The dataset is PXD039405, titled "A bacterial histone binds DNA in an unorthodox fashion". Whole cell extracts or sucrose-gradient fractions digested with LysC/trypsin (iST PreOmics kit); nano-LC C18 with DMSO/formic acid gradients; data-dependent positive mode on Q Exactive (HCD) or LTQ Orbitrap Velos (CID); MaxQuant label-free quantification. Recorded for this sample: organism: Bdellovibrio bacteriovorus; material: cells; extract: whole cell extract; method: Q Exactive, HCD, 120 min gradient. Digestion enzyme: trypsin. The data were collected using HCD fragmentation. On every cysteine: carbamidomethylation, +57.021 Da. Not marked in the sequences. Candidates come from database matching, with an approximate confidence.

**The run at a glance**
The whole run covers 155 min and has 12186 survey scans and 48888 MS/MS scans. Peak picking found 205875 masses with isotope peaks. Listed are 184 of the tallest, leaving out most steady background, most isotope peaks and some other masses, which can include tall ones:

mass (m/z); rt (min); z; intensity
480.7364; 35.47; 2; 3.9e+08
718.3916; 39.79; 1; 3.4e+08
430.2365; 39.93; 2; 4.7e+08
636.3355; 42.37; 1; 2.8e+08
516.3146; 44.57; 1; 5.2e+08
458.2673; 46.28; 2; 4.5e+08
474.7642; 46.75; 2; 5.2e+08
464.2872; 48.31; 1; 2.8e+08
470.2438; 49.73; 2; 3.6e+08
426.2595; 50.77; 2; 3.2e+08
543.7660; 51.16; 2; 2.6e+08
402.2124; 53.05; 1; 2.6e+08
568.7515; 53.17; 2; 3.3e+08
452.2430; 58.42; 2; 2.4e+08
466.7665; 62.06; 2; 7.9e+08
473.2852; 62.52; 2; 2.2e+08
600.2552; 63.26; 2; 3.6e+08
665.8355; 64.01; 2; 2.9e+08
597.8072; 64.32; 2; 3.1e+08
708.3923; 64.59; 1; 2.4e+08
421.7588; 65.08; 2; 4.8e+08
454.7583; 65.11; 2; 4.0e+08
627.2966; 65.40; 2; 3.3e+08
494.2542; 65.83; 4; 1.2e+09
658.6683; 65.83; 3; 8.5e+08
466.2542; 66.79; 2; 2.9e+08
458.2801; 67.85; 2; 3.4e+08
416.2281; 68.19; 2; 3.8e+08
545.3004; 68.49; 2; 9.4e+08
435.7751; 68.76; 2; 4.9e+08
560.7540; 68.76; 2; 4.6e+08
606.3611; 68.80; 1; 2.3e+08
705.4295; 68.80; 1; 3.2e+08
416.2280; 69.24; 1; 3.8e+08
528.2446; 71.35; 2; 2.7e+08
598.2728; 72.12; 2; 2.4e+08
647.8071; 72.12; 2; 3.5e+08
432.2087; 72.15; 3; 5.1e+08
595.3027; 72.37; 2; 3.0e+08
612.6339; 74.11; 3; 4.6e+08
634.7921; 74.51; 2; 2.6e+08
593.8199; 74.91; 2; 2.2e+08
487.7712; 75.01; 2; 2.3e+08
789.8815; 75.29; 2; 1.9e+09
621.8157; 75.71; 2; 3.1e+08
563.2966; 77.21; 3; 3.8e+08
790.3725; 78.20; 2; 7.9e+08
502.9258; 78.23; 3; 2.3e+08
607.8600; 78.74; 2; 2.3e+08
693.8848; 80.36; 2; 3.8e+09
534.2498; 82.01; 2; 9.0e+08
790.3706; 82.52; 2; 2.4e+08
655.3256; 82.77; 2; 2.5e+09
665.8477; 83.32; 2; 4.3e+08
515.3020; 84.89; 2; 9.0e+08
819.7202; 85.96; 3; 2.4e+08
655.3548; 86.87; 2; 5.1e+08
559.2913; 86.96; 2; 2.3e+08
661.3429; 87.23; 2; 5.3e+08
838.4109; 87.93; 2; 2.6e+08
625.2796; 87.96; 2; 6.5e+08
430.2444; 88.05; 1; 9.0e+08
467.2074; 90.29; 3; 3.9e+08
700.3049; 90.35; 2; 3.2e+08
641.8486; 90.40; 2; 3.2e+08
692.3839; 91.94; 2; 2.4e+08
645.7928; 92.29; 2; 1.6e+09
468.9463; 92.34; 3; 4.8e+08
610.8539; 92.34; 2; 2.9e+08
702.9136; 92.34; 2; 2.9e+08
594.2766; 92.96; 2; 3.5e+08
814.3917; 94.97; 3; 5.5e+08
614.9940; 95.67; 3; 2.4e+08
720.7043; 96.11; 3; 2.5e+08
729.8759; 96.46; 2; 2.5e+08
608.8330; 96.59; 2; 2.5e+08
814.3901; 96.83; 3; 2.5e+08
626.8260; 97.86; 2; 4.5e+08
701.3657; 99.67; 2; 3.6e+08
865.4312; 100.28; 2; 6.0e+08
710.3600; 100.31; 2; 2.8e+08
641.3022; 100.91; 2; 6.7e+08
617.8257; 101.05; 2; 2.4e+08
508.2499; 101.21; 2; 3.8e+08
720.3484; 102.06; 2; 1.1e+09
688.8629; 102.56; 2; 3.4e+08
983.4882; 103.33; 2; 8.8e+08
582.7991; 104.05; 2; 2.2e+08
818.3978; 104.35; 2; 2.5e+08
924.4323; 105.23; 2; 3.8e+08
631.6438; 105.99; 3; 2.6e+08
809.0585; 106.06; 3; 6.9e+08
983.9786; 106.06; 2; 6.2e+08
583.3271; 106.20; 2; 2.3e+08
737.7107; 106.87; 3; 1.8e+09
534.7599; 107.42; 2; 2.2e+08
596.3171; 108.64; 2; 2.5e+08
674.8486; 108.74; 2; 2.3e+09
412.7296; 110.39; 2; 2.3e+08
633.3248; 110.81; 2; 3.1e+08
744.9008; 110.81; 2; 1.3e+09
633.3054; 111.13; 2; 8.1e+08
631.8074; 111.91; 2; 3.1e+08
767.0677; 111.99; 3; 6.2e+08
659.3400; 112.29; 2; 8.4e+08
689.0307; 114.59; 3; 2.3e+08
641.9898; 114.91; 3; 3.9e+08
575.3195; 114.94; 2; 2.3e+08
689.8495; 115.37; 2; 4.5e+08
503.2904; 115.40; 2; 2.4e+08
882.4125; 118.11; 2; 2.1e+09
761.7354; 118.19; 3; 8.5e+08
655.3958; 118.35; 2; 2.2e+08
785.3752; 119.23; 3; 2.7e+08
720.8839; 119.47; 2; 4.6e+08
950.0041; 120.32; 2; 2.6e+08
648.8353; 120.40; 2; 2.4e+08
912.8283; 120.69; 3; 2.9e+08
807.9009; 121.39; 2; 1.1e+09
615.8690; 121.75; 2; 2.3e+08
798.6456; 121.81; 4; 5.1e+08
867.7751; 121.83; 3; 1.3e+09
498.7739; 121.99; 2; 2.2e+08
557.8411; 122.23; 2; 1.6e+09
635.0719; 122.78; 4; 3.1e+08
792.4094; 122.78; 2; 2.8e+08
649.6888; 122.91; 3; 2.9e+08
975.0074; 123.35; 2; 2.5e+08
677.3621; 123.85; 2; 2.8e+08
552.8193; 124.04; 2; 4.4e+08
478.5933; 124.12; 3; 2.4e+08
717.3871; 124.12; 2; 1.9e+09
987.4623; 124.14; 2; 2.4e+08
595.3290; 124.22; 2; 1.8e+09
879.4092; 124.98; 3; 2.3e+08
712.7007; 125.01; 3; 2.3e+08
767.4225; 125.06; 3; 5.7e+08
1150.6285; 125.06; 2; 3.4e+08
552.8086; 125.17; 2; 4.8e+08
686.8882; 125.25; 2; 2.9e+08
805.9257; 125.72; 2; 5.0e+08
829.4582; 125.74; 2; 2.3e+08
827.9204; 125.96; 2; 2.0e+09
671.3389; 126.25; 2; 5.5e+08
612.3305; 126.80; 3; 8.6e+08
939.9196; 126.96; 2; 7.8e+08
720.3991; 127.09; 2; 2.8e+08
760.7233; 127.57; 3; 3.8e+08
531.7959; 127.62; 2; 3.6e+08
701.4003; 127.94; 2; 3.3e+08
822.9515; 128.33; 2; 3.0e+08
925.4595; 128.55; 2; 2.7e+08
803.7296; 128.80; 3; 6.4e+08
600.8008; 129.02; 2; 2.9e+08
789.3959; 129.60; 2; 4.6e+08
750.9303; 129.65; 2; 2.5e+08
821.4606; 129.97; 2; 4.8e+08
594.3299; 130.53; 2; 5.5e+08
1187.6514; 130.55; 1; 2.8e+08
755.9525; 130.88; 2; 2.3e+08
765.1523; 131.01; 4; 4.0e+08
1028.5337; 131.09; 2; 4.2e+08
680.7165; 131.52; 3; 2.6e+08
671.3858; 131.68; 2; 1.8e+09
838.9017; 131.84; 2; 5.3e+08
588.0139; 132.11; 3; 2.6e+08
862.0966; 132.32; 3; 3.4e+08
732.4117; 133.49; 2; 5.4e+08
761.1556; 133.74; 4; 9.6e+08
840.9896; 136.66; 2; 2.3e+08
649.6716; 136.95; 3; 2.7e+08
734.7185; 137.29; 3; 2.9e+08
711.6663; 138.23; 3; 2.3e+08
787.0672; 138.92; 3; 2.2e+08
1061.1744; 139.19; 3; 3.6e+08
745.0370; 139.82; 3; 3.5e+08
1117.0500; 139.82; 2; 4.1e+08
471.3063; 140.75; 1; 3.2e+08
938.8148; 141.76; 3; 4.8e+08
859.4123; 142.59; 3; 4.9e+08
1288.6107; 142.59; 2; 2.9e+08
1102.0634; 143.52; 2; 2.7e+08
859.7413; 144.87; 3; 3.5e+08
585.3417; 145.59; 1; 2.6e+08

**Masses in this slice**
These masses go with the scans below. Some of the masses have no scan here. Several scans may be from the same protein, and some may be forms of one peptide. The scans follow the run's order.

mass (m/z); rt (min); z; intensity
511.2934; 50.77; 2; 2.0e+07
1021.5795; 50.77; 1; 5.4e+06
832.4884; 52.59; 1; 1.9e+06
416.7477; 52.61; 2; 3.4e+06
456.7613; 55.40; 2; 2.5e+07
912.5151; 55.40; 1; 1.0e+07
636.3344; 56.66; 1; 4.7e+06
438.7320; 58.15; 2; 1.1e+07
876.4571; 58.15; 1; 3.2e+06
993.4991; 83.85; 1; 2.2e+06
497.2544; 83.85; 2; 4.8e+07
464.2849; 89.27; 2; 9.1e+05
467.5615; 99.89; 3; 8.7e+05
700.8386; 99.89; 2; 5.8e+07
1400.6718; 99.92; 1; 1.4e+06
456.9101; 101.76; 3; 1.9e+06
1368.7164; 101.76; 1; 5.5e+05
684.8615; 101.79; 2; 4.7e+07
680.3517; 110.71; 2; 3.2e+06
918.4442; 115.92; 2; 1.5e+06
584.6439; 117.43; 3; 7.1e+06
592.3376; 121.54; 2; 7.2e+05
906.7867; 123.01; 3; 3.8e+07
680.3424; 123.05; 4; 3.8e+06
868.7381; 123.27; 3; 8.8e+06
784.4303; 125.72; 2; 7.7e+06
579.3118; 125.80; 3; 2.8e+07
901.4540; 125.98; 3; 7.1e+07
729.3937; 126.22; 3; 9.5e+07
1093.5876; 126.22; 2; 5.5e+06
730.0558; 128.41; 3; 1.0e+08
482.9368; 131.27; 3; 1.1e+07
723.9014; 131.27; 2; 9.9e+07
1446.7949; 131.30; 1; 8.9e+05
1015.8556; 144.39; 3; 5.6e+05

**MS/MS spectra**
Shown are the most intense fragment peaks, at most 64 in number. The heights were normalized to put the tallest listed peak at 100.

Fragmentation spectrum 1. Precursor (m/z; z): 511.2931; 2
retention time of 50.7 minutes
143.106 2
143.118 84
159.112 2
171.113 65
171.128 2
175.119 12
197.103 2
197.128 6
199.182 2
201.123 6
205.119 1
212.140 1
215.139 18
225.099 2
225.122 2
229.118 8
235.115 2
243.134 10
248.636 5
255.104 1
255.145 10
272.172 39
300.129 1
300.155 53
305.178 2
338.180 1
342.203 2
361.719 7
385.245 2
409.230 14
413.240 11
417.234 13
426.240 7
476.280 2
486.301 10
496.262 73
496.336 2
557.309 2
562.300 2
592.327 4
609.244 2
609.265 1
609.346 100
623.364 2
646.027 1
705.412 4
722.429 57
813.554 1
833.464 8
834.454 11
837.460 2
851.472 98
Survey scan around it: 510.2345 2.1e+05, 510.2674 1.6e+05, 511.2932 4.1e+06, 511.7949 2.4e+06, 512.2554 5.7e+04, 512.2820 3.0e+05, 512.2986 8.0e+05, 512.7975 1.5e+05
Leading candidate: AVEILSHPR
Assignment confidence: secure, 99%
From: Uncharacterized protein (Bd2726, Q6MJP4)
Matched peaks: 175.119 -> y1, 272.172 -> y2, 409.230 -> y3, 496.262 -> y4, 248.636 -> y4++, 609.346 -> y5, 305.178 -> y5++, 722.429 -> y6, 361.719 -> y6++, 851.472 -> y7, 426.240 -> y7++, 171.113 -> b2, 300.155 -> b3, 413.240 -> b4, 255.145 -> y2-NH3, 833.464 -> y7-H2O, 834.454 -> y7-NH3, 417.234 -> y7-H2O++, 143.118 -> a2, 385.245 -> a4, 197.103 -> internal SH-CO, 201.123 -> internal LS, 215.139 -> internal EI-CO, 225.099 -> internal SH, 225.122 -> internal EI-H2O, 229.118 -> internal VE, 243.134 -> internal EI, 338.180 -> internal LSH, 342.203 -> internal VEI

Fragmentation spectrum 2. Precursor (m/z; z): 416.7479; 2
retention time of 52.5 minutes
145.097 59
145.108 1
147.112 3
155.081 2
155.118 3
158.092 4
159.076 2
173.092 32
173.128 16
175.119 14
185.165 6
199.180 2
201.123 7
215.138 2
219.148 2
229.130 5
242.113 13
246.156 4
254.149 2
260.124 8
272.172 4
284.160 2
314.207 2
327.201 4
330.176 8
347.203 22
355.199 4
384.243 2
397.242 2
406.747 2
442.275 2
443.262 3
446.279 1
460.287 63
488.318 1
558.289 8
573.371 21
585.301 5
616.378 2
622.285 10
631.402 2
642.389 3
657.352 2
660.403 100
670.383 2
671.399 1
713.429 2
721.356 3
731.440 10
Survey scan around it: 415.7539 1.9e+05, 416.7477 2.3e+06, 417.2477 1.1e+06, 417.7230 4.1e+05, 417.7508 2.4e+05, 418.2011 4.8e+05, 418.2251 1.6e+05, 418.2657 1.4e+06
Leading candidate: TASIITAR
Assignment confidence: secure, 99%
From: Uncharacterized protein (Bd2726, Q6MJP4)
Matched peaks: 175.119 -> y1, 246.156 -> y2, 347.203 -> y3, 460.287 -> y4, 573.371 -> y5, 660.403 -> y6, 731.440 -> y7, 173.092 -> b2, 260.124 -> b3, 158.092 -> y1-NH3, 229.130 -> y2-NH3, 330.176 -> y3-NH3, 442.275 -> y4-H2O, 443.262 -> y4-NH3, 642.389 -> y6-H2O, 713.429 -> y7-H2O, 155.081 -> b2-H2O, 242.113 -> b3-H2O, 355.199 -> b4-H2O, 145.097 -> a2, 159.076 -> internal AS, 173.128 -> internal SI-CO, 201.123 -> internal SI, 215.138 -> internal IT, 314.207 -> internal SII

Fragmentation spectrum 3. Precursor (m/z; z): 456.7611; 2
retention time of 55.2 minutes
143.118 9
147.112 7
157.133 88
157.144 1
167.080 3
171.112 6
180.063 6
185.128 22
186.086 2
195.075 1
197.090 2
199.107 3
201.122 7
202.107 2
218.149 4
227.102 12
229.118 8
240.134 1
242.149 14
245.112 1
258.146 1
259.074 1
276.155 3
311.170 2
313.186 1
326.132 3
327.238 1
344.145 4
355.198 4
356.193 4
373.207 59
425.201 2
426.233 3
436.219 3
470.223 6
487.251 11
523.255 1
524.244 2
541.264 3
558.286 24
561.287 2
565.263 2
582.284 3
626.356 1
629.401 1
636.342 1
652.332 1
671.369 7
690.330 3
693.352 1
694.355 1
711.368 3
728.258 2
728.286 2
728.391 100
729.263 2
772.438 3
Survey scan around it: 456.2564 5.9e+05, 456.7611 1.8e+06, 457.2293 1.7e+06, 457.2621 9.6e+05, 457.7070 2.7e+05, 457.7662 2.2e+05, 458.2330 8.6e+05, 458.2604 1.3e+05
Leading candidate: AIGIANPEK
Assignment confidence: secure, 99%
From: Uncharacterized protein (Bd2726, Q6MJP4)
Matched peaks: 147.112 -> y1, 276.155 -> y2, 373.207 -> y3, 487.251 -> y4, 558.286 -> y5, 671.369 -> y6, 728.391 -> y7, 185.128 -> b2, 242.149 -> b3, 258.146 -> y2-H2O, 355.198 -> y3-H2O, 470.223 -> y4-NH3, 541.264 -> y5-NH3, 711.368 -> y7-NH3, 157.133 -> a2, 143.118 -> internal IG-CO, 171.112 -> internal IG, 186.086 -> internal AN, 199.107 -> internal PE-CO, 227.102 -> internal PE, 356.193 -> internal GIAN

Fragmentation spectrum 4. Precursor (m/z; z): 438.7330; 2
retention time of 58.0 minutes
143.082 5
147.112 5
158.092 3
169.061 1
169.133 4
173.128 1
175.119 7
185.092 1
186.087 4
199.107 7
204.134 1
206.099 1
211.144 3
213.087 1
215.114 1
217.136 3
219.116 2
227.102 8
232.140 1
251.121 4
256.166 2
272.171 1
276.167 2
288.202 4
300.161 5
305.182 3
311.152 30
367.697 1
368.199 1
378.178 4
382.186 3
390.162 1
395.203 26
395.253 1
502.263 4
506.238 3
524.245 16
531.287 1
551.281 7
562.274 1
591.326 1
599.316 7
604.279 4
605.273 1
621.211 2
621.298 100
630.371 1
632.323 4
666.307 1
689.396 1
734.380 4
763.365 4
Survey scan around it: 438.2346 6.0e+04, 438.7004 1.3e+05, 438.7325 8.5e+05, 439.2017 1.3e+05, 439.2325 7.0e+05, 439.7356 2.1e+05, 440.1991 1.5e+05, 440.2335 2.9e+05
Leading candidate: AAIPEYGR
Assignment confidence: secure, 99%
From: Uncharacterized protein (Bd2726, Q6MJP4)
Matched peaks: 175.119 -> y1, 232.140 -> y2, 395.203 -> y3, 524.245 -> y4, 621.298 -> y5, 311.152 -> y5++, 734.380 -> y6, 367.697 -> y6++, 143.082 -> b2, 256.166 -> b3, 158.092 -> y1-NH3, 215.114 -> y2-NH3, 378.178 -> y3-NH3, 506.238 -> y4-H2O, 199.107 -> internal PE-CO, 211.144 -> internal IP, 227.102 -> internal PE, 390.162 -> internal PEY

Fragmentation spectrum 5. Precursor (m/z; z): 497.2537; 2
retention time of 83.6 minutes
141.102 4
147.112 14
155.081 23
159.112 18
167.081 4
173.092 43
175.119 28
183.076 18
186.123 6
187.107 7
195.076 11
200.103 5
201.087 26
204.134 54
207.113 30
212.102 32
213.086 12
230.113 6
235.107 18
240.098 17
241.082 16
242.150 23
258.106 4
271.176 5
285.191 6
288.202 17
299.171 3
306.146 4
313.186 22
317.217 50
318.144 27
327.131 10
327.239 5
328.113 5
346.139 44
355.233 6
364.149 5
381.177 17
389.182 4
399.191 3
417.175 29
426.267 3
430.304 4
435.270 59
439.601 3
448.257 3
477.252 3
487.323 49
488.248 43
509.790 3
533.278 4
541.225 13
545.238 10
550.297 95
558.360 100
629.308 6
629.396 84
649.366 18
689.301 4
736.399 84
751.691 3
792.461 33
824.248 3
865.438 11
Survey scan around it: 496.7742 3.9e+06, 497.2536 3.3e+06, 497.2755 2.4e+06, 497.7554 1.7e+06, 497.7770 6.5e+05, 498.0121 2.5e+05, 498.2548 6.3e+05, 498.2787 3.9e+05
Leading candidate: QESVDFLR
Assignment confidence: secure, 99%
From: Uncharacterized protein (Bd2726, Q6MJP4)
Matched peaks: 175.119 -> y1, 288.202 -> y2, 435.270 -> y3, 550.297 -> y4, 649.366 -> y5, 736.399 -> y6, 865.438 -> y7, 258.106 -> b2, 271.176 -> y2-NH3, 240.098 -> b2-H2O, 241.082 -> b2-NH3, 327.131 -> b3-H2O, 328.113 -> b3-NH3, 541.225 -> b5-H2O, 230.113 -> a2, 488.248 -> p-H2O++
Looks chimeric with: EAYAAGLLGK (2+, m/z 496.77): 147.112 -> y1, 201.087 -> b2, 204.134 -> y2, 317.217 -> y3, 364.149 -> b3, 430.304 -> y4, 487.323 -> y5, 558.360 -> y6, 629.396 -> y7, 792.461 -> y8

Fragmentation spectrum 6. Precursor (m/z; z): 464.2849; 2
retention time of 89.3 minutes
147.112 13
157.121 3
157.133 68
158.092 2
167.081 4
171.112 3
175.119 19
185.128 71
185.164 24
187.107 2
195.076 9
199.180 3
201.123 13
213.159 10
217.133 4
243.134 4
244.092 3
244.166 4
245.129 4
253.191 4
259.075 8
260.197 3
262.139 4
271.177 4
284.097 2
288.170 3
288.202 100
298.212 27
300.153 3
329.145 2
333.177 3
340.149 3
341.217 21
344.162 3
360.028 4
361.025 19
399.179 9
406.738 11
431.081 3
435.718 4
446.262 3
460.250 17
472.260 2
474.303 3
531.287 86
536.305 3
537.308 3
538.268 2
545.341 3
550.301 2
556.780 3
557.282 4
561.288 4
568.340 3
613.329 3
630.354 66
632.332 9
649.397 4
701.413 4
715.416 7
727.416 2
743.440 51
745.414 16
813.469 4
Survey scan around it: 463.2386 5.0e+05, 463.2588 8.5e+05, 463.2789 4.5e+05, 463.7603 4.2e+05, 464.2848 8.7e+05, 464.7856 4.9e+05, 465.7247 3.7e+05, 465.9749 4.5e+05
Leading candidate: ALLVAGDLR
Assignment confidence: secure, 99%
From: Uncharacterized protein (Bd2726, Q6MJP4)
Matched peaks: 175.119 -> y1, 288.202 -> y2, 460.250 -> y4, 531.287 -> y5, 630.354 -> y6, 743.440 -> y7, 185.128 -> b2, 298.212 -> b3, 158.092 -> y1-NH3, 271.177 -> y2-NH3, 613.329 -> y6-NH3, 157.133 -> a2, 171.112 -> internal VA, 185.164 -> internal LV-CO, 213.159 -> internal LV, 244.092 -> internal AGD, 341.217 -> internal LVAG

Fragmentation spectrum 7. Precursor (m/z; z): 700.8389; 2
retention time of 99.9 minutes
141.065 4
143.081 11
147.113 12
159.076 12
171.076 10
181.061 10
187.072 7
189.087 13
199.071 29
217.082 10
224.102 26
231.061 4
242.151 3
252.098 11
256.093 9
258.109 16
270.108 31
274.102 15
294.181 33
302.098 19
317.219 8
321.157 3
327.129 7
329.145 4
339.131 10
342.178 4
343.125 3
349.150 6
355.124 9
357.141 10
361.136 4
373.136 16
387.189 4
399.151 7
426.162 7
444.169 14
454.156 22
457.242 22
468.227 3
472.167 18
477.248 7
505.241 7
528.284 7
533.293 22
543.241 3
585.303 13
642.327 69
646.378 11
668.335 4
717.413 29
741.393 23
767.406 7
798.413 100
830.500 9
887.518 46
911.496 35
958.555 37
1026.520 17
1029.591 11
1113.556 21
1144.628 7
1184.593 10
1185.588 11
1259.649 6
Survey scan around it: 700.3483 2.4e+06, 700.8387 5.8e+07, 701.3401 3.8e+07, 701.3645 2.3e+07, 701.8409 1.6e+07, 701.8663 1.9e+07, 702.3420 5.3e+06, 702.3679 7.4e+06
Leading candidate: ESASDLGVGGAYFK
Assignment confidence: secure, 99%
From: Uncharacterized protein (Bd2726, Q6MJP4)
Matched peaks: 147.113 -> y1, 294.181 -> y2, 457.242 -> y3, 528.284 -> y4, 585.303 -> y5, 642.327 -> y6, 741.393 -> y7, 798.413 -> y8, 911.496 -> y9, 1026.520 -> y10, 1113.556 -> y11, 1184.593 -> y12, 217.082 -> b2, 199.071 -> b2-H2O, 270.108 -> b3-H2O, 357.141 -> b4-H2O, 472.167 -> b5-H2O, 189.087 -> a2, 141.065 -> internal SA-H2O, 159.076 -> internal SA, 256.093 -> internal ASD-H2O, 274.102 -> internal ASD, 349.150 -> internal GGAY, 361.136 -> internal SASD, 387.189 -> internal ASDL, 1185.588 -> y12 isotope
Looks chimeric with: AADDAAGLAISEGLK (2+, m/z 701.36): 143.081 -> b2, 258.109 -> b3, 317.219 -> y3, 373.136 -> b4, 444.169 -> b5, 533.293 -> y5, 646.378 -> y6, 717.413 -> y7, 830.500 -> y8, 887.518 -> y9, 958.555 -> y10, 1029.591 -> y11, 1259.649 -> y13

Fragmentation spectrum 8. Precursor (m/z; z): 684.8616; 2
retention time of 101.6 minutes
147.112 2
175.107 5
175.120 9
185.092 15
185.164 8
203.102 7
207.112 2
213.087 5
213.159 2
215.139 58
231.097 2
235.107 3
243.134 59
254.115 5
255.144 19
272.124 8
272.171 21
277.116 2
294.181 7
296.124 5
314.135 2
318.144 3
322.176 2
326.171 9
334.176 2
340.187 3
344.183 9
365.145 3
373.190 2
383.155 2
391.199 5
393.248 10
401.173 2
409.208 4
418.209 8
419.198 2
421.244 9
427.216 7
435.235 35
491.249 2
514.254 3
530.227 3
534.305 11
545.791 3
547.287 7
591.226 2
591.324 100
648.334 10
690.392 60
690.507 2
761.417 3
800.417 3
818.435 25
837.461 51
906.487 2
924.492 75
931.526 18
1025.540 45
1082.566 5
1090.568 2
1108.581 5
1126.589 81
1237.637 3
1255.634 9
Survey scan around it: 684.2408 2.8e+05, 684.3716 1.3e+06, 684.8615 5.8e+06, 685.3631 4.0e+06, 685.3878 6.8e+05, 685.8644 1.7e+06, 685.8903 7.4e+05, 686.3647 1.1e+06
Leading candidate: LETTSFVGVYPR
Assignment confidence: secure, 99%
From: Uncharacterized protein (Bd2726, Q6MJP4)
Matched peaks: 175.120 -> y1, 272.171 -> y2, 435.235 -> y3, 534.305 -> y4, 591.324 -> y5, 690.392 -> y6, 837.461 -> y7, 924.492 -> y8, 1025.540 -> y9, 1126.589 -> y10, 1255.634 -> y11, 243.134 -> b2, 344.183 -> b3, 255.144 -> y2-NH3, 418.209 -> y3-NH3, 906.487 -> y8-H2O, 1108.581 -> y10-H2O, 326.171 -> b3-H2O, 427.216 -> b4-H2O, 514.254 -> b5-H2O, 215.139 -> a2, 175.107 -> internal TT-CO, 185.092 -> internal TT-H2O, 203.102 -> internal TT, 207.112 -> internal SF-CO, 213.087 -> internal ET-H2O, 231.097 -> internal ET, 235.107 -> internal SF, 334.176 -> internal SFV, 391.199 -> internal SFVG

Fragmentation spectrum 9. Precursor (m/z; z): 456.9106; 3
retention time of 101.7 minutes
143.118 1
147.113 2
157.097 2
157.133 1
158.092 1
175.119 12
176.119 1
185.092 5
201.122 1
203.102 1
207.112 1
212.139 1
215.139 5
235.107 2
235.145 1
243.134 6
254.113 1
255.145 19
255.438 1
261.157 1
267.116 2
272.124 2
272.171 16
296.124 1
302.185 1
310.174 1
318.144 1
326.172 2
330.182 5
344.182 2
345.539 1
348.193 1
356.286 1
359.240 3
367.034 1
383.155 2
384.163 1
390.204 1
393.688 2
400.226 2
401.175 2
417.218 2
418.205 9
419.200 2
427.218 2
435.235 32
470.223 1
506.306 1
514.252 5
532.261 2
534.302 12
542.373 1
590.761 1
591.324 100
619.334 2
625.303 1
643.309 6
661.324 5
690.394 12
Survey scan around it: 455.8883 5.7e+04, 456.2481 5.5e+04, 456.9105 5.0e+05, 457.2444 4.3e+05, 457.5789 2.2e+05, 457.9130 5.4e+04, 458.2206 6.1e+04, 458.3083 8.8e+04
The same neutral mass as scan 8, in a different charge state and at about the same time. Recurring here: scan 8's b2, b3, y1, y2, y3, y4, y5 and y6.
Leading candidate: LETTSFVGVYPR
Assignment confidence: secure, 99%
From: Uncharacterized protein (Bd2726, Q6MJP4)
Matched peaks: 175.119 -> y1, 272.171 -> y2, 435.235 -> y3, 534.302 -> y4, 591.324 -> y5, 690.394 -> y6, 243.134 -> b2, 344.182 -> b3, 532.261 -> b5, 158.092 -> y1-NH3, 255.145 -> y2-NH3, 418.205 -> y3-NH3, 326.172 -> b3-H2O, 427.218 -> b4-H2O, 514.252 -> b5-H2O, 661.324 -> b6-H2O, 215.139 -> a2, 157.097 -> internal VG, 185.092 -> internal TT-H2O, 203.102 -> internal TT, 207.112 -> internal SF-CO, 235.107 -> internal SF

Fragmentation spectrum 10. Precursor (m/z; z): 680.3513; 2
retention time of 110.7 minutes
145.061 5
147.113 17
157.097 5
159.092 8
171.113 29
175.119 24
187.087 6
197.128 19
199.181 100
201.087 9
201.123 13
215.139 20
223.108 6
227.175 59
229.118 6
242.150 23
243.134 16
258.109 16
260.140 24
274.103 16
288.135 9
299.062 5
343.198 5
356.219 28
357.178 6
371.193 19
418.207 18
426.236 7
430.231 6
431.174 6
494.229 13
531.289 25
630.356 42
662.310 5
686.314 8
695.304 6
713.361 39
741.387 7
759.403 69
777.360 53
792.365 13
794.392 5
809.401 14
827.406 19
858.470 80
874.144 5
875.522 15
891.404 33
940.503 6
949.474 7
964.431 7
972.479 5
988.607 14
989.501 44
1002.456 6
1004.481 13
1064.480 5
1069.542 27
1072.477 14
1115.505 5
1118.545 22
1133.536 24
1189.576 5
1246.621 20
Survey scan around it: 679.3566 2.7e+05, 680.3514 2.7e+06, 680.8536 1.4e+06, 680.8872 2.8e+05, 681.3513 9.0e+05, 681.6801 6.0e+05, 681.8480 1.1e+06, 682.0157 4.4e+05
Leading candidate: LGAEMVEVLQDR
Assignment confidence: secure, 99%
From: LysR family transcriptional regulator (B9G79_03975, A0A1Z3N5N8)
Matched peaks: 175.119 -> y1, 418.207 -> y3, 531.289 -> y4, 630.356 -> y5, 759.403 -> y6, 858.470 -> y7, 989.501 -> y8, 1118.545 -> y9, 1189.576 -> y10, 1246.621 -> y11, 171.113 -> b2, 242.150 -> b3, 371.193 -> b4, 741.387 -> y6-H2O, 972.479 -> y8-NH3, 343.198 -> a4, 258.109 -> internal GAE, 357.178 -> internal LQD

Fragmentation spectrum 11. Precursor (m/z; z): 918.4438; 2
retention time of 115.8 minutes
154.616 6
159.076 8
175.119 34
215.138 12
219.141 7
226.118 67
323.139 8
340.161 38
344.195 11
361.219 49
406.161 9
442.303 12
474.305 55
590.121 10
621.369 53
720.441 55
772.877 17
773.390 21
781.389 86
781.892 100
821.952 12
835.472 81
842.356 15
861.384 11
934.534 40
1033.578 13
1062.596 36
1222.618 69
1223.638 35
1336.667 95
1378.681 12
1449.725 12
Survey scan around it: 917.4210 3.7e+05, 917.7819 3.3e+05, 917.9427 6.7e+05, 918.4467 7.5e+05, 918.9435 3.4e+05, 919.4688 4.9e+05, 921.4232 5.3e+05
Leading candidate: SADPQNCQVDVFLSVR with an M+1 precursor
Assignment confidence: secure, 99%
From: Transcriptional regulator, AraC family (araC, Q6MPN7)
Matched peaks: 175.119 -> y1, 361.219 -> y3, 474.305 -> y4, 621.369 -> y5, 720.441 -> y6, 835.472 -> y7, 934.534 -> y8, 1062.596 -> y9, 1222.618 -> y10, 1336.667 -> y11, 781.389 -> y13++, 159.076 -> b2, 344.195 -> y3-NH3, 772.877 -> y13-NH3++, 226.118 -> internal PQ, 340.161 -> internal PQN, 781.892 -> y13++ isotope

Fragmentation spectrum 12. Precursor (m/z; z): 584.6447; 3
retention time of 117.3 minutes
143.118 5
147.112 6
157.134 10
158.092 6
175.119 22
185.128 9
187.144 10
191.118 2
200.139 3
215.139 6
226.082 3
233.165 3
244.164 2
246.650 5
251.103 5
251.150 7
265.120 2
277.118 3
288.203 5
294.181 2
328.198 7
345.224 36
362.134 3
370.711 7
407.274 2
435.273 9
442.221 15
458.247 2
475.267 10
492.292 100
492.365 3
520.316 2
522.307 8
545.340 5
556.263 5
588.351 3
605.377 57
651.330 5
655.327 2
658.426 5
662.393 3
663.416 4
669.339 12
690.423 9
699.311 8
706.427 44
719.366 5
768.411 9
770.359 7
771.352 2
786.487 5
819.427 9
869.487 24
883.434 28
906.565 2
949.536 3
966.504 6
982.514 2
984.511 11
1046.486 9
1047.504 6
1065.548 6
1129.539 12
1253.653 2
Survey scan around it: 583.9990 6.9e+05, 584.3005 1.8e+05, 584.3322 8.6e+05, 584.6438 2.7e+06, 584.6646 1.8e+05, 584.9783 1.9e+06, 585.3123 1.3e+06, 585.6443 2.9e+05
Leading candidate: LALHSM[Oxidation]VDYTLFGIR
Assignment confidence: secure, 99%
From: Uncharacterized protein (Bd2726, Q6MJP4)
Matched peaks: 175.119 -> y1, 288.203 -> y2, 345.224 -> y3, 492.292 -> y4, 246.650 -> y4++, 605.377 -> y5, 706.427 -> y6, 869.487 -> y7, 984.511 -> y8, 185.128 -> b2, 435.273 -> b4, 522.307 -> b5, 669.339 -> b6, 768.411 -> b7, 883.434 -> b8, 442.221 -> b8++, 158.092 -> y1-NH3, 328.198 -> y3-NH3, 475.267 -> y4-NH3, 588.351 -> y5-NH3, 966.504 -> y8-H2O, 1253.653 -> y11-CH4SO, 651.330 -> b6-H2O, 1129.539 -> b10-H2O, 157.134 -> a2, 407.274 -> a4, 187.144 -> internal TL-CO, 215.139 -> internal TL, 251.150 -> internal LH, 265.120 -> internal YT

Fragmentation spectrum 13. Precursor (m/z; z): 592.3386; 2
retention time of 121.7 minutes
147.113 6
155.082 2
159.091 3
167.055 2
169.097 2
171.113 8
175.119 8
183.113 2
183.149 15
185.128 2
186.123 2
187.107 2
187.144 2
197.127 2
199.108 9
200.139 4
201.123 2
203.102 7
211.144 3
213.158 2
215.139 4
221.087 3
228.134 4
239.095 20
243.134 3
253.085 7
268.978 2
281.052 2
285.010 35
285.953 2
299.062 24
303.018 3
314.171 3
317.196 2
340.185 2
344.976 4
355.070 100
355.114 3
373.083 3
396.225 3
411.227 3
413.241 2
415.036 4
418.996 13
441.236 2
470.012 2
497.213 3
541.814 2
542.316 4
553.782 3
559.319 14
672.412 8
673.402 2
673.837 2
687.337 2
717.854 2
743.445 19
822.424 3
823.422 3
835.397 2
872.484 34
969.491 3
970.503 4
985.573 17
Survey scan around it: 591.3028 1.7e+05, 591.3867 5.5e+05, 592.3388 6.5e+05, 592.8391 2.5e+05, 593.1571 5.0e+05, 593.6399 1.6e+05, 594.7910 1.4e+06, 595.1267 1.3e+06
Leading candidate: TPIEAIIEAAR
Assignment confidence: secure, 99%
From: Multidrug resistance protein MdtF (mdtF, Q8X3J5, Escherichia coli)
Matched peaks: 175.119 -> y1, 317.196 -> y3, 559.319 -> y5, 672.412 -> y6, 743.445 -> y7, 872.484 -> y8, 985.573 -> y9, 541.814 -> y10++, 199.108 -> b2, 441.236 -> b4, 171.113 -> a2, 413.241 -> a4, 314.171 -> internal IEA, 340.185 -> internal PIE, 411.227 -> internal PIEA

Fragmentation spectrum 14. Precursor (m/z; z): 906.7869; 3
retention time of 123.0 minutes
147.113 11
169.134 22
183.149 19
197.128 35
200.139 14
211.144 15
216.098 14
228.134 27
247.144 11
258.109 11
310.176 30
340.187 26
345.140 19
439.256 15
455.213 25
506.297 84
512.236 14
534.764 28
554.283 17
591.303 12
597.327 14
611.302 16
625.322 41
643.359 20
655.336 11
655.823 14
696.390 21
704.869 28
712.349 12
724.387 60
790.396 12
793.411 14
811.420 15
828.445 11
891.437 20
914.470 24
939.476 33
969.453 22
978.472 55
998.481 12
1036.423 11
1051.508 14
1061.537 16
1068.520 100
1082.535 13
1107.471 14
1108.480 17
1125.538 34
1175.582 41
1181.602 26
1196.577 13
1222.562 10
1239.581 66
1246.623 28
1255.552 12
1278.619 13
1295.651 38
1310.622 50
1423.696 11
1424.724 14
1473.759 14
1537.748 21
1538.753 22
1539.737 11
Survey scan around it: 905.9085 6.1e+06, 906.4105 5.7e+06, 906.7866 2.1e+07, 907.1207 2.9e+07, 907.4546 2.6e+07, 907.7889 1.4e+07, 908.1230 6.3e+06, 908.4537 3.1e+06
Leading candidate: PVLEDGISQEINLANFSTM[Oxidation]HPVYK
Assignment confidence: uncertain, 60%
Alternatives: VPLEDGISQEINLANFSTM[Oxidation]HPVYK [outside chance, 10%]; none of these [outside chance, 30%]
Matched peaks (top candidate): 147.113 -> y1, 310.176 -> y2, 506.297 -> y4, 643.359 -> y5, 790.396 -> y6, 891.437 -> y7, 978.472 -> y8, 1125.538 -> y9, 1239.581 -> y10, 1310.622 -> y11, 1423.696 -> y12, 712.349 -> y12++, 1537.748 -> y13, 197.128 -> b2, 439.256 -> b4, 554.283 -> b5, 611.302 -> b6, 724.387 -> b7, 811.420 -> b8, 939.476 -> b9, 1068.520 -> b10, 1181.602 -> b11, 1295.651 -> b12, 914.470 -> y8-CH4SO, 1061.537 -> y9-CH4SO, 1175.582 -> y10-CH4SO, 1222.562 -> y10-NH3, 1246.623 -> y11-CH4SO, 793.411 -> b8-H2O, 1278.619 -> b12-NH3, 1196.577 -> b22-NH3++, 169.134 -> a2, 696.390 -> a7, 200.139 -> internal IN-CO, 216.098 -> internal SQ, 228.134 -> internal IN, 258.109 -> internal QE, 345.140 -> internal SQE, 1538.753 -> y13 isotope

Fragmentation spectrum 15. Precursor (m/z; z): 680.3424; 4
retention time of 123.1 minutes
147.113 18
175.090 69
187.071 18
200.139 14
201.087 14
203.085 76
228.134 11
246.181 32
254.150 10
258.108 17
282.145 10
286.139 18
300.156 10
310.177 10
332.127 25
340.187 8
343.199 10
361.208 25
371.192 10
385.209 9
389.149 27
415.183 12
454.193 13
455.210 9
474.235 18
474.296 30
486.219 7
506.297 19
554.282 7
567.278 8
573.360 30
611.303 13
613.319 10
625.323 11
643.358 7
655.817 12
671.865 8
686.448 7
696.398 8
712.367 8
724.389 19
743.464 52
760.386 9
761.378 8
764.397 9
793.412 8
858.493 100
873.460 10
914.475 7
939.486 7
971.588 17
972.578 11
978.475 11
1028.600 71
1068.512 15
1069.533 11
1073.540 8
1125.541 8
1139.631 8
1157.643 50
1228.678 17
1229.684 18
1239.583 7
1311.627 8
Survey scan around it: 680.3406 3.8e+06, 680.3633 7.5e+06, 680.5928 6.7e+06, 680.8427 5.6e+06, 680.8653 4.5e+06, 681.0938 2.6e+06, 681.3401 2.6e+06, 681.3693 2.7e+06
Leading candidate: VPLEDGISQEINLANFSTM[Oxidation]HPVYK
Assignment confidence: secure, 99%
From: Uncharacterized protein (Bd2726, Q6MJP4)
Matched peaks: 147.113 -> y1, 310.177 -> y2, 506.297 -> y4, 643.358 -> y5, 978.475 -> y8, 1125.541 -> y9, 1239.583 -> y10, 655.817 -> y11++, 712.367 -> y12++, 554.282 -> b5, 611.303 -> b6, 724.389 -> b7, 939.486 -> b9, 1068.512 -> b10, 914.475 -> y8-CH4SO, 793.412 -> b8-H2O, 696.398 -> a7
Looks chimeric with: MAEGIDGLVLDVK (2+, m/z 680.36): 203.085 -> b2, 246.181 -> y2, 332.127 -> b3, 361.208 -> y3, 389.149 -> b4, 474.296 -> y4, 573.360 -> y5, 686.448 -> y6, 743.464 -> y7, 858.493 -> y8, 1028.600 -> y10, 1157.643 -> y11, 1228.678 -> y12

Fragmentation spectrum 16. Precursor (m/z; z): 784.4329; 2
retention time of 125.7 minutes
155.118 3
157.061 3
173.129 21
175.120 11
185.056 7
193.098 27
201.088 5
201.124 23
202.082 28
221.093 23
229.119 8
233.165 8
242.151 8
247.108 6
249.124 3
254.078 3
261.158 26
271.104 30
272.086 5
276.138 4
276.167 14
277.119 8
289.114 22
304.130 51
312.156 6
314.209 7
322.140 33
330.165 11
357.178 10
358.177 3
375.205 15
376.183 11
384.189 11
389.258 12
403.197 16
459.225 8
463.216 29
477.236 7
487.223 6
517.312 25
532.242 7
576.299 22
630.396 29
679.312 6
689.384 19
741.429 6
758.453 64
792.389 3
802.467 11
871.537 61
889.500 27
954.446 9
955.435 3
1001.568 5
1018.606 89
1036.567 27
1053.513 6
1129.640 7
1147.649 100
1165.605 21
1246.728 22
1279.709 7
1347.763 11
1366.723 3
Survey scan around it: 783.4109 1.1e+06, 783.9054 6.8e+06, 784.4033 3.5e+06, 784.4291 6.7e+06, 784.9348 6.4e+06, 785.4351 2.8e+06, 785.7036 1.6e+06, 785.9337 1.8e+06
Leading candidate: GYTVEFIQIQITR
Assignment confidence: probable, 90%
From: Uncharacterized protein (Bd2726, Q6MJP4)
Matched peaks: 175.120 -> y1, 276.167 -> y2, 517.312 -> y4, 630.396 -> y5, 758.453 -> y6, 871.537 -> y7, 1018.606 -> y8, 1147.649 -> y9, 1246.728 -> y10, 1347.763 -> y11, 221.093 -> b2, 322.140 -> b3, 741.429 -> y6-NH3, 1129.640 -> y9-H2O, 304.130 -> b3-H2O, 403.197 -> b4-H2O, 532.242 -> b5-H2O, 679.312 -> b6-H2O, 792.389 -> b7-H2O, 193.098 -> a2, 173.129 -> internal TV-CO, 201.124 -> internal TV, 229.119 -> internal VE, 233.165 -> internal FI-CO, 242.151 -> internal IQ, 249.124 -> internal EF-CO, 261.158 -> internal FI, 277.119 -> internal EF, 312.156 -> internal TVE-H2O, 330.165 -> internal TVE, 477.236 -> internal TVEF

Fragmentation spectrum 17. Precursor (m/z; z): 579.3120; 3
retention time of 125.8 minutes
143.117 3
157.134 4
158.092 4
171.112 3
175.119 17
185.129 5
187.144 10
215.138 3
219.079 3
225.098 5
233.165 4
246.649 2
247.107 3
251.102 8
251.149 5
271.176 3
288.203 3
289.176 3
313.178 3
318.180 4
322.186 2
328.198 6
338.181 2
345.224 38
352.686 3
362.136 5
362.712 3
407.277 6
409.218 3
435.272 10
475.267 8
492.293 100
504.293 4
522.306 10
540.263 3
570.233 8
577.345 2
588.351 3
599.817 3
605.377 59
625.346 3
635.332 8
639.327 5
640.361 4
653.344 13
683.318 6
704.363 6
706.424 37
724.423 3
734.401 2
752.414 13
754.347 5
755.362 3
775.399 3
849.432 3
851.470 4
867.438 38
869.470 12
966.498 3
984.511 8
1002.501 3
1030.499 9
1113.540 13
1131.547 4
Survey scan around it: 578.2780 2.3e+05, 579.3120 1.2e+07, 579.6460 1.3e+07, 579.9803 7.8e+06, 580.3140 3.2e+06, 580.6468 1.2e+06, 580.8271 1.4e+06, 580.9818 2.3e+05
Compared with scan 12, the neutral mass is about 16.00 Da lighter. Shared peaks include that scan's y1, y2, y3, y4, y4++, y5, y6 and y8. Shifted by that mass: scan 12's b6 to 653.344, b7 to 752.414, b8 to 867.438.
Leading candidate: LALHSMVDYTLFGIR
Assignment confidence: secure, 99%
From: Uncharacterized protein (Bd2726, Q6MJP4)
Matched peaks: 175.119 -> y1, 288.203 -> y2, 345.224 -> y3, 492.293 -> y4, 246.649 -> y4++, 605.377 -> y5, 706.424 -> y6, 984.511 -> y8, 185.129 -> b2, 435.272 -> b4, 522.306 -> b5, 653.344 -> b6, 752.414 -> b7, 867.438 -> b8, 1030.499 -> b9, 1131.547 -> b10, 158.092 -> y1-NH3, 271.176 -> y2-NH3, 328.198 -> y3-NH3, 475.267 -> y4-NH3, 588.351 -> y5-NH3, 851.470 -> y7-H2O, 966.498 -> y8-H2O, 504.293 -> b5-H2O, 635.332 -> b6-H2O, 734.401 -> b7-H2O, 849.432 -> b8-H2O, 1113.540 -> b10-H2O, 157.134 -> a2, 407.277 -> a4, 625.346 -> a6, 1002.501 -> a9, 143.117 -> internal GI-CO, 171.112 -> internal GI, 187.144 -> internal TL-CO, 215.138 -> internal TL, 219.079 -> internal SM, 225.098 -> internal HS, 251.149 -> internal LH, 318.180 -> internal LFG, 322.186 -> internal ALH, 338.181 -> internal LHS, 409.218 -> internal ALHS

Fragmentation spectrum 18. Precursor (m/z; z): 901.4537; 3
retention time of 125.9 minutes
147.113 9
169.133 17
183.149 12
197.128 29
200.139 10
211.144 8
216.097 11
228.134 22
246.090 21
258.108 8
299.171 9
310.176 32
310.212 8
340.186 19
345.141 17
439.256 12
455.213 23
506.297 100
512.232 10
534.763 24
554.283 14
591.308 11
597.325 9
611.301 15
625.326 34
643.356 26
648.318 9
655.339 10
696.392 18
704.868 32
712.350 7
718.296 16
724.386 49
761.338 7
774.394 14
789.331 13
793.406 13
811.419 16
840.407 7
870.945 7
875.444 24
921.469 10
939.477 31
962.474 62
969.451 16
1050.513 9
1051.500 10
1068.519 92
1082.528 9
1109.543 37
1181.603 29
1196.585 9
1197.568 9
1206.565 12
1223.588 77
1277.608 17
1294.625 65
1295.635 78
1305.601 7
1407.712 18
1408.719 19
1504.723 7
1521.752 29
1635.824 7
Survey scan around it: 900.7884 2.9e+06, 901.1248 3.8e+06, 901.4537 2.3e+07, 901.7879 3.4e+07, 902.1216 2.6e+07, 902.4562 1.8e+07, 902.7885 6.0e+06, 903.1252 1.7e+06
Leading candidate: PVLEDGISQEINLANFSTMHPVYK
Assignment confidence: favoured, 75%
Alternatives: none of these [outside chance, 25%]
Matched peaks: 147.113 -> y1, 310.176 -> y2, 506.297 -> y4, 643.356 -> y5, 774.394 -> y6, 875.444 -> y7, 962.474 -> y8, 1109.543 -> y9, 1223.588 -> y10, 1294.625 -> y11, 1407.712 -> y12, 1521.752 -> y13, 197.128 -> b2, 310.212 -> b3, 439.256 -> b4, 554.283 -> b5, 611.301 -> b6, 724.386 -> b7, 811.419 -> b8, 939.477 -> b9, 1068.519 -> b10, 1181.603 -> b11, 1408.719 -> b13, 1206.565 -> y10-NH3, 1277.608 -> y11-NH3, 1504.723 -> y13-NH3, 793.406 -> b8-H2O, 921.469 -> b9-H2O, 1050.513 -> b10-H2O, 1051.500 -> b10-NH3, 169.133 -> a2, 696.392 -> a7, 200.139 -> internal IN-CO, 216.097 -> internal SQ, 228.134 -> internal IN, 258.108 -> internal QE, 299.171 -> internal NLA, 345.141 -> internal SQE, 1295.635 -> y11 isotope

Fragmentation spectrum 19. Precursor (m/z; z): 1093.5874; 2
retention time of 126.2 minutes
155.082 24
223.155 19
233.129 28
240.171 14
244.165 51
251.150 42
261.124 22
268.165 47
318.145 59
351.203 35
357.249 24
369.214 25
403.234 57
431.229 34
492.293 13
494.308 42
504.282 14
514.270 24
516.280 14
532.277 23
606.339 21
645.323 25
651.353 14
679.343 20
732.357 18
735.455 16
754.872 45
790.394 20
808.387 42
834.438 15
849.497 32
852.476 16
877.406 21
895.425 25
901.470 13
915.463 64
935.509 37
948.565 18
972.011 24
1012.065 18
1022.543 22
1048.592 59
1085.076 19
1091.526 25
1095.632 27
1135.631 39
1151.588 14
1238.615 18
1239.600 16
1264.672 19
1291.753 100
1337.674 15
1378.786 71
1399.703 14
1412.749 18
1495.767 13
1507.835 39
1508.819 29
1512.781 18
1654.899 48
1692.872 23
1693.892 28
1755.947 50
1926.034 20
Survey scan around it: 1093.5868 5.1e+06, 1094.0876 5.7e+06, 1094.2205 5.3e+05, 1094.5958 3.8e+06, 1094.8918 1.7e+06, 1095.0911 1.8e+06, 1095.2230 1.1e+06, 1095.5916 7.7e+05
Leading candidate: YPGLTFESPVFVNGAIHLPK
Assignment confidence: secure, 99%
From: Uncharacterized protein (Bd2726, Q6MJP4)
Matched peaks: 244.165 -> y2, 357.249 -> y3, 494.308 -> y4, 735.455 -> y7, 849.497 -> y8, 948.565 -> y9, 1095.632 -> y10, 1291.753 -> y12, 1378.786 -> y13, 1507.835 -> y14, 1654.899 -> y15, 1755.947 -> y16, 1926.034 -> y18, 1012.065 -> y19++, 261.124 -> b2, 318.145 -> b3, 431.229 -> b4, 532.277 -> b5, 679.343 -> b6, 808.387 -> b7, 895.425 -> b8, 1091.526 -> b10, 1238.615 -> b11, 1337.674 -> b12, 1692.872 -> b16, 915.463 -> b17++, 972.011 -> b18++, 514.270 -> b5-H2O, 877.406 -> b8-H2O, 233.129 -> a2, 403.234 -> a4, 504.282 -> a5, 651.353 -> a6, 1085.076 -> p-NH3++, 155.082 -> internal PG, 223.155 -> internal IH-CO, 251.150 -> internal IH, 268.165 -> internal PGL, 369.214 -> internal PGLT, 516.280 -> internal PGLTF, 645.323 -> internal PGLTFE

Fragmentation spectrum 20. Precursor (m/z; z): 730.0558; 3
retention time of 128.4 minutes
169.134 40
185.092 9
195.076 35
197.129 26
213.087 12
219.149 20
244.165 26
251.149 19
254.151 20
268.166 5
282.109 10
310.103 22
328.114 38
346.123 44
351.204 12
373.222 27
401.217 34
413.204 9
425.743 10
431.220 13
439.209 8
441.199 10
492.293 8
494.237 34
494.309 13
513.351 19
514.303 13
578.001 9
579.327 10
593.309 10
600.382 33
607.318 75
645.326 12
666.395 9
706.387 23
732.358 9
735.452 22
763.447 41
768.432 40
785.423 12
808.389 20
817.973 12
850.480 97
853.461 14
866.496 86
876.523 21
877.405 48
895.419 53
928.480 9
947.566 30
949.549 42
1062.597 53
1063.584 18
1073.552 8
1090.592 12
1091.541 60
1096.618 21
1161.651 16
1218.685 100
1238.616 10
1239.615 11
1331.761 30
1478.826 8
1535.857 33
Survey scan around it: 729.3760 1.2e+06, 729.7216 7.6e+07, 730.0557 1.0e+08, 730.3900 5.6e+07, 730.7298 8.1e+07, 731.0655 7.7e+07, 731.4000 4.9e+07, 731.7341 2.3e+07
Leading candidate: YPGLTFESPVFVN[Deamidated]GAIHLPK with an M+1 precursor
Assignment confidence: uncertain, 55%
Alternatives: none of these [uncertain, 45%]
From: Uncharacterized protein (Bd2726, Q6MJP4), if the peptide is right
Matched peaks: 244.165 -> y2, 494.309 -> y4, 735.452 -> y7, 850.480 -> y8, 425.743 -> y8++, 949.549 -> y9, 1096.618 -> y10, 808.389 -> b7, 895.419 -> b8, 1091.541 -> b10, 1238.616 -> b11, 877.405 -> b8-H2O, 268.166 -> internal PGL, 413.204 -> internal ESPV, 645.326 -> internal PGLTFE, 1239.615 -> b11 isotope

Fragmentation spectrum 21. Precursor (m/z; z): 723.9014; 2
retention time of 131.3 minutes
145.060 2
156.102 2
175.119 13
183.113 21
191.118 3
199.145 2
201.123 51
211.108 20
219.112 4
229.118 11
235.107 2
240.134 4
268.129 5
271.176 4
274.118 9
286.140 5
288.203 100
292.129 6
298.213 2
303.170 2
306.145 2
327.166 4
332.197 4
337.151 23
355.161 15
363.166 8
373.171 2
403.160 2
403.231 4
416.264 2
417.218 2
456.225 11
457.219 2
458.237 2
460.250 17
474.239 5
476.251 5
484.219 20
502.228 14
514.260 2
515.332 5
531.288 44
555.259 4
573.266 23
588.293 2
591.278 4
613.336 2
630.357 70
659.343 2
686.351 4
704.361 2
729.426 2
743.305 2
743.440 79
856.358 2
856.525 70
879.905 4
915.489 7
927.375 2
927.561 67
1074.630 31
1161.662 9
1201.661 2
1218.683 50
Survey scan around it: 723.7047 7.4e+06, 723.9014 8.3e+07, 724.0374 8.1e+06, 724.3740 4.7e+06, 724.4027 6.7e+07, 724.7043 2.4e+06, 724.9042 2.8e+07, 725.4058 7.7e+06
Against scan 6, this peptide measures about 519.23 Da heavier. Recurring here: scan 6's y1, y2, y4, y5, y6 and y7. Shifted by that mass: that scan's b2 to 704.361 (b7 here).
Leading candidate: EVGSFALLVAGDLR
Assignment confidence: secure, 99%
From: Uncharacterized protein (Bd2726, Q6MJP4)
Matched peaks: 175.119 -> y1, 288.203 -> y2, 403.231 -> y3, 460.250 -> y4, 531.288 -> y5, 630.357 -> y6, 743.440 -> y7, 856.525 -> y8, 927.561 -> y9, 1074.630 -> y10, 1161.662 -> y11, 1218.683 -> y12, 229.118 -> b2, 286.140 -> b3, 373.171 -> b4, 591.278 -> b6, 704.361 -> b7, 271.176 -> y2-NH3, 514.260 -> y5-NH3, 613.336 -> y6-NH3, 1201.661 -> y12-NH3, 211.108 -> b2-H2O, 268.129 -> b3-H2O, 355.161 -> b4-H2O, 502.228 -> b5-H2O, 573.266 -> b6-H2O, 686.351 -> b7-H2O, 201.123 -> a2, 145.060 -> internal GS, 235.107 -> internal SF, 274.118 -> internal GSF-H2O, 292.129 -> internal GSF, 298.213 -> internal ALL, 306.145 -> internal SFA, 332.197 -> internal FAL, 363.166 -> internal GSFA
Looks chimeric with: AFYGEFLINAQGEDVVAGIR (3+, m/z 723.70): 219.112 -> b2, 416.264 -> y4, 515.332 -> y5, 729.426 -> y7, 915.489 -> y9

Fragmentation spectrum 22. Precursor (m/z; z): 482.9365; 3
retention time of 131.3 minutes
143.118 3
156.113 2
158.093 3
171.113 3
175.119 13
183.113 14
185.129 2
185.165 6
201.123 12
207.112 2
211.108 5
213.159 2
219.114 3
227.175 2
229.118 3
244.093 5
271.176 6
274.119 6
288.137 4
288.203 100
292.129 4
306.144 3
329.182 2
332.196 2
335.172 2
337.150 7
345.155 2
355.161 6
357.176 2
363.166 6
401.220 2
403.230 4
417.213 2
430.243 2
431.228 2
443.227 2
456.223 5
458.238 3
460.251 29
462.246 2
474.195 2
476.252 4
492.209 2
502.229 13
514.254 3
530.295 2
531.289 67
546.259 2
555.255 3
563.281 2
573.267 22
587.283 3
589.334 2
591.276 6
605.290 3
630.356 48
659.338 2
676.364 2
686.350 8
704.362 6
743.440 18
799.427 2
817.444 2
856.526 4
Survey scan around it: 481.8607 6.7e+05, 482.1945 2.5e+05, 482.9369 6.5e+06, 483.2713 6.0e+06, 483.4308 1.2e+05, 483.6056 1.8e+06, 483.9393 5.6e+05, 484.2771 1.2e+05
Same neutral mass as scan 21, in a different charge state and at about the same time. The peaks in common include that scan's y1, y2, y3, y4, y5, y6, y7 and y8.
Leading candidate: EVGSFALLVAGDLR
Assignment confidence: secure, 99%
From: Uncharacterized protein (Bd2726, Q6MJP4)
Matched peaks: 175.119 -> y1, 288.203 -> y2, 403.230 -> y3, 460.251 -> y4, 531.289 -> y5, 630.356 -> y6, 743.440 -> y7, 856.526 -> y8, 229.118 -> b2, 591.276 -> b6, 704.362 -> b7, 817.444 -> b8, 158.093 -> y1-NH3, 271.176 -> y2-NH3, 443.227 -> y4-NH3, 211.108 -> b2-H2O, 355.161 -> b4-H2O, 502.229 -> b5-H2O, 573.267 -> b6-H2O, 686.350 -> b7-H2O, 799.427 -> b8-H2O, 201.123 -> a2, 563.281 -> a6, 676.364 -> a7, 143.118 -> internal VA-CO, 171.113 -> internal VA, 185.129 -> internal AL, 185.165 -> internal LV-CO, 213.159 -> internal LV, 219.114 -> internal FA, 227.175 -> internal LL, 244.093 -> internal AGD, 274.119 -> internal GSF-H2O, 292.129 -> internal GSF, 306.144 -> internal SFA, 332.196 -> internal FAL, 357.176 -> internal AGDL, 363.166 -> internal GSFA

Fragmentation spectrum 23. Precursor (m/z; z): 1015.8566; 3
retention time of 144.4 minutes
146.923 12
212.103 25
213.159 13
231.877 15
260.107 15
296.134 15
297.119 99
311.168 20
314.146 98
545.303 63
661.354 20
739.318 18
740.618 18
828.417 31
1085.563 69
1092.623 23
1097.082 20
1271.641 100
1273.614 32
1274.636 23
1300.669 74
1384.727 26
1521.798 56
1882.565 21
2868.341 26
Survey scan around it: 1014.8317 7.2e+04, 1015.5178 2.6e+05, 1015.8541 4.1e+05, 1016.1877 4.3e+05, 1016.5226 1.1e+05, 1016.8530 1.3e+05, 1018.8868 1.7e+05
Leading candidate: QGQMPNVVIELWQHIWGLSPADLGAER with an M+1 precursor
Assignment confidence: probable, 90%
From: Transcriptional regulator, AraC family (araC, Q6MPN7)
Matched peaks: 545.303 -> y5, 828.417 -> y8, 1085.563 -> y11, 1271.641 -> y12, 1384.727 -> y13, 1521.798 -> y14, 1300.669 -> y23++, 314.146 -> b3, 296.134 -> b3-H2O, 297.119 -> b3-NH3, 212.103 -> internal PN, 213.159 -> internal VI, 260.107 -> internal QM

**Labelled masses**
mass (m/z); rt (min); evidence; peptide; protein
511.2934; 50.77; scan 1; AVEILSHPR; Uncharacterized protein (Q6MJP4)
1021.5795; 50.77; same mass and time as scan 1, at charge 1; AVEILSHPR; Uncharacterized protein (Q6MJP4)
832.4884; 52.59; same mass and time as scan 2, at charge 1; TASIITAR; Uncharacterized protein (Q6MJP4)
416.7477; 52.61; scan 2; TASIITAR; Uncharacterized protein (Q6MJP4)
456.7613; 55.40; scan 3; AIGIANPEK; Uncharacterized protein (Q6MJP4)
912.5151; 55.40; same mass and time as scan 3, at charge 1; AIGIANPEK; Uncharacterized protein (Q6MJP4)
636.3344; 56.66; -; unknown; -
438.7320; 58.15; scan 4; AAIPEYGR; Uncharacterized protein (Q6MJP4)
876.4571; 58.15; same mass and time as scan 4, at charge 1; AAIPEYGR; Uncharacterized protein (Q6MJP4)
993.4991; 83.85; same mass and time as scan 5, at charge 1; QESVDFLR; Uncharacterized protein (Q6MJP4)
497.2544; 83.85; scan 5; QESVDFLR; Uncharacterized protein (Q6MJP4)
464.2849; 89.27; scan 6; ALLVAGDLR; Uncharacterized protein (Q6MJP4)
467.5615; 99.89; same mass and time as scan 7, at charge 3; ESASDLGVGGAYFK; Uncharacterized protein (Q6MJP4)
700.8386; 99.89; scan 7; ESASDLGVGGAYFK; Uncharacterized protein (Q6MJP4)
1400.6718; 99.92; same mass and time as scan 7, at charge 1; ESASDLGVGGAYFK; Uncharacterized protein (Q6MJP4)
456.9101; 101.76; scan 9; LETTSFVGVYPR; Uncharacterized protein (Q6MJP4)
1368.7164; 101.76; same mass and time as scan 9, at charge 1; LETTSFVGVYPR; Uncharacterized protein (Q6MJP4)
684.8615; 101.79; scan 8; LETTSFVGVYPR; Uncharacterized protein (Q6MJP4)
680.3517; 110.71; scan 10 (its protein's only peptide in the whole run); LGAEMVEVLQDR; LysR family transcriptional regulator (A0A1Z3N5N8) (rests on one peptide)
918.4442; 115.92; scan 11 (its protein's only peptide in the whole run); SADPQNCQVDVFLSVR with an M+1 precursor; araC (rests on one peptide)
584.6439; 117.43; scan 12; LALHSM[Oxidation]VDYTLFGIR; Uncharacterized protein (Q6MJP4)
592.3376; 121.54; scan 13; TPIEAIIEAAR; mdtF
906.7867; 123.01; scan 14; PVLEDGISQEINLANFSTM[Oxidation]HPVYK (uncertain); -
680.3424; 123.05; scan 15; VPLEDGISQEINLANFSTM[Oxidation]HPVYK; Uncharacterized protein (Q6MJP4)
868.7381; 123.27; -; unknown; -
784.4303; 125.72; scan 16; GYTVEFIQIQITR; Uncharacterized protein (Q6MJP4)
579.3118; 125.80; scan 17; LALHSMVDYTLFGIR; Uncharacterized protein (Q6MJP4)
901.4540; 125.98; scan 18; PVLEDGISQEINLANFSTMHPVYK (uncertain); -
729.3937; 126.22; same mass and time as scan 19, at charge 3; YPGLTFESPVFVNGAIHLPK; Uncharacterized protein (Q6MJP4)
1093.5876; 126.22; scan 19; YPGLTFESPVFVNGAIHLPK; Uncharacterized protein (Q6MJP4)
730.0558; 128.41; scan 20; YPGLTFESPVFVN[Deamidated]GAIHLPK with an M+1 precursor (uncertain); Uncharacterized protein (Q6MJP4), if the peptide is right
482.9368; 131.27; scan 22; EVGSFALLVAGDLR; Uncharacterized protein (Q6MJP4)
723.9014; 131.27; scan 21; EVGSFALLVAGDLR; Uncharacterized protein (Q6MJP4)
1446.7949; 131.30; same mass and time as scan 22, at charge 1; EVGSFALLVAGDLR; Uncharacterized protein (Q6MJP4)
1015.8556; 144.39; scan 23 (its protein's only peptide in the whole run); QGQMPNVVIELWQHIWGLSPADLGAER with an M+1 precursor; araC (rests on one peptide)

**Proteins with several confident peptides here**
- Scans 1, 2, 3, 4, 5, 6, 7, 8, 9, 12, 15, 16, 17, 19, 21 and 22: 13 peptides of Uncharacterized protein (Bd2726, Q6MJP4). These scans cover residues 50-72, 94-102, 111-151, 158-170, 174-181, 206-231, 235-248 and 259-278 of its 924 residues. Scan 20 may belong here too.
- Scans 11 and 23: 2 peptides of Transcriptional regulator, AraC family (araC, Q6MPN7). These scans cover residues 107-133 and 146-161 of its 161 residues.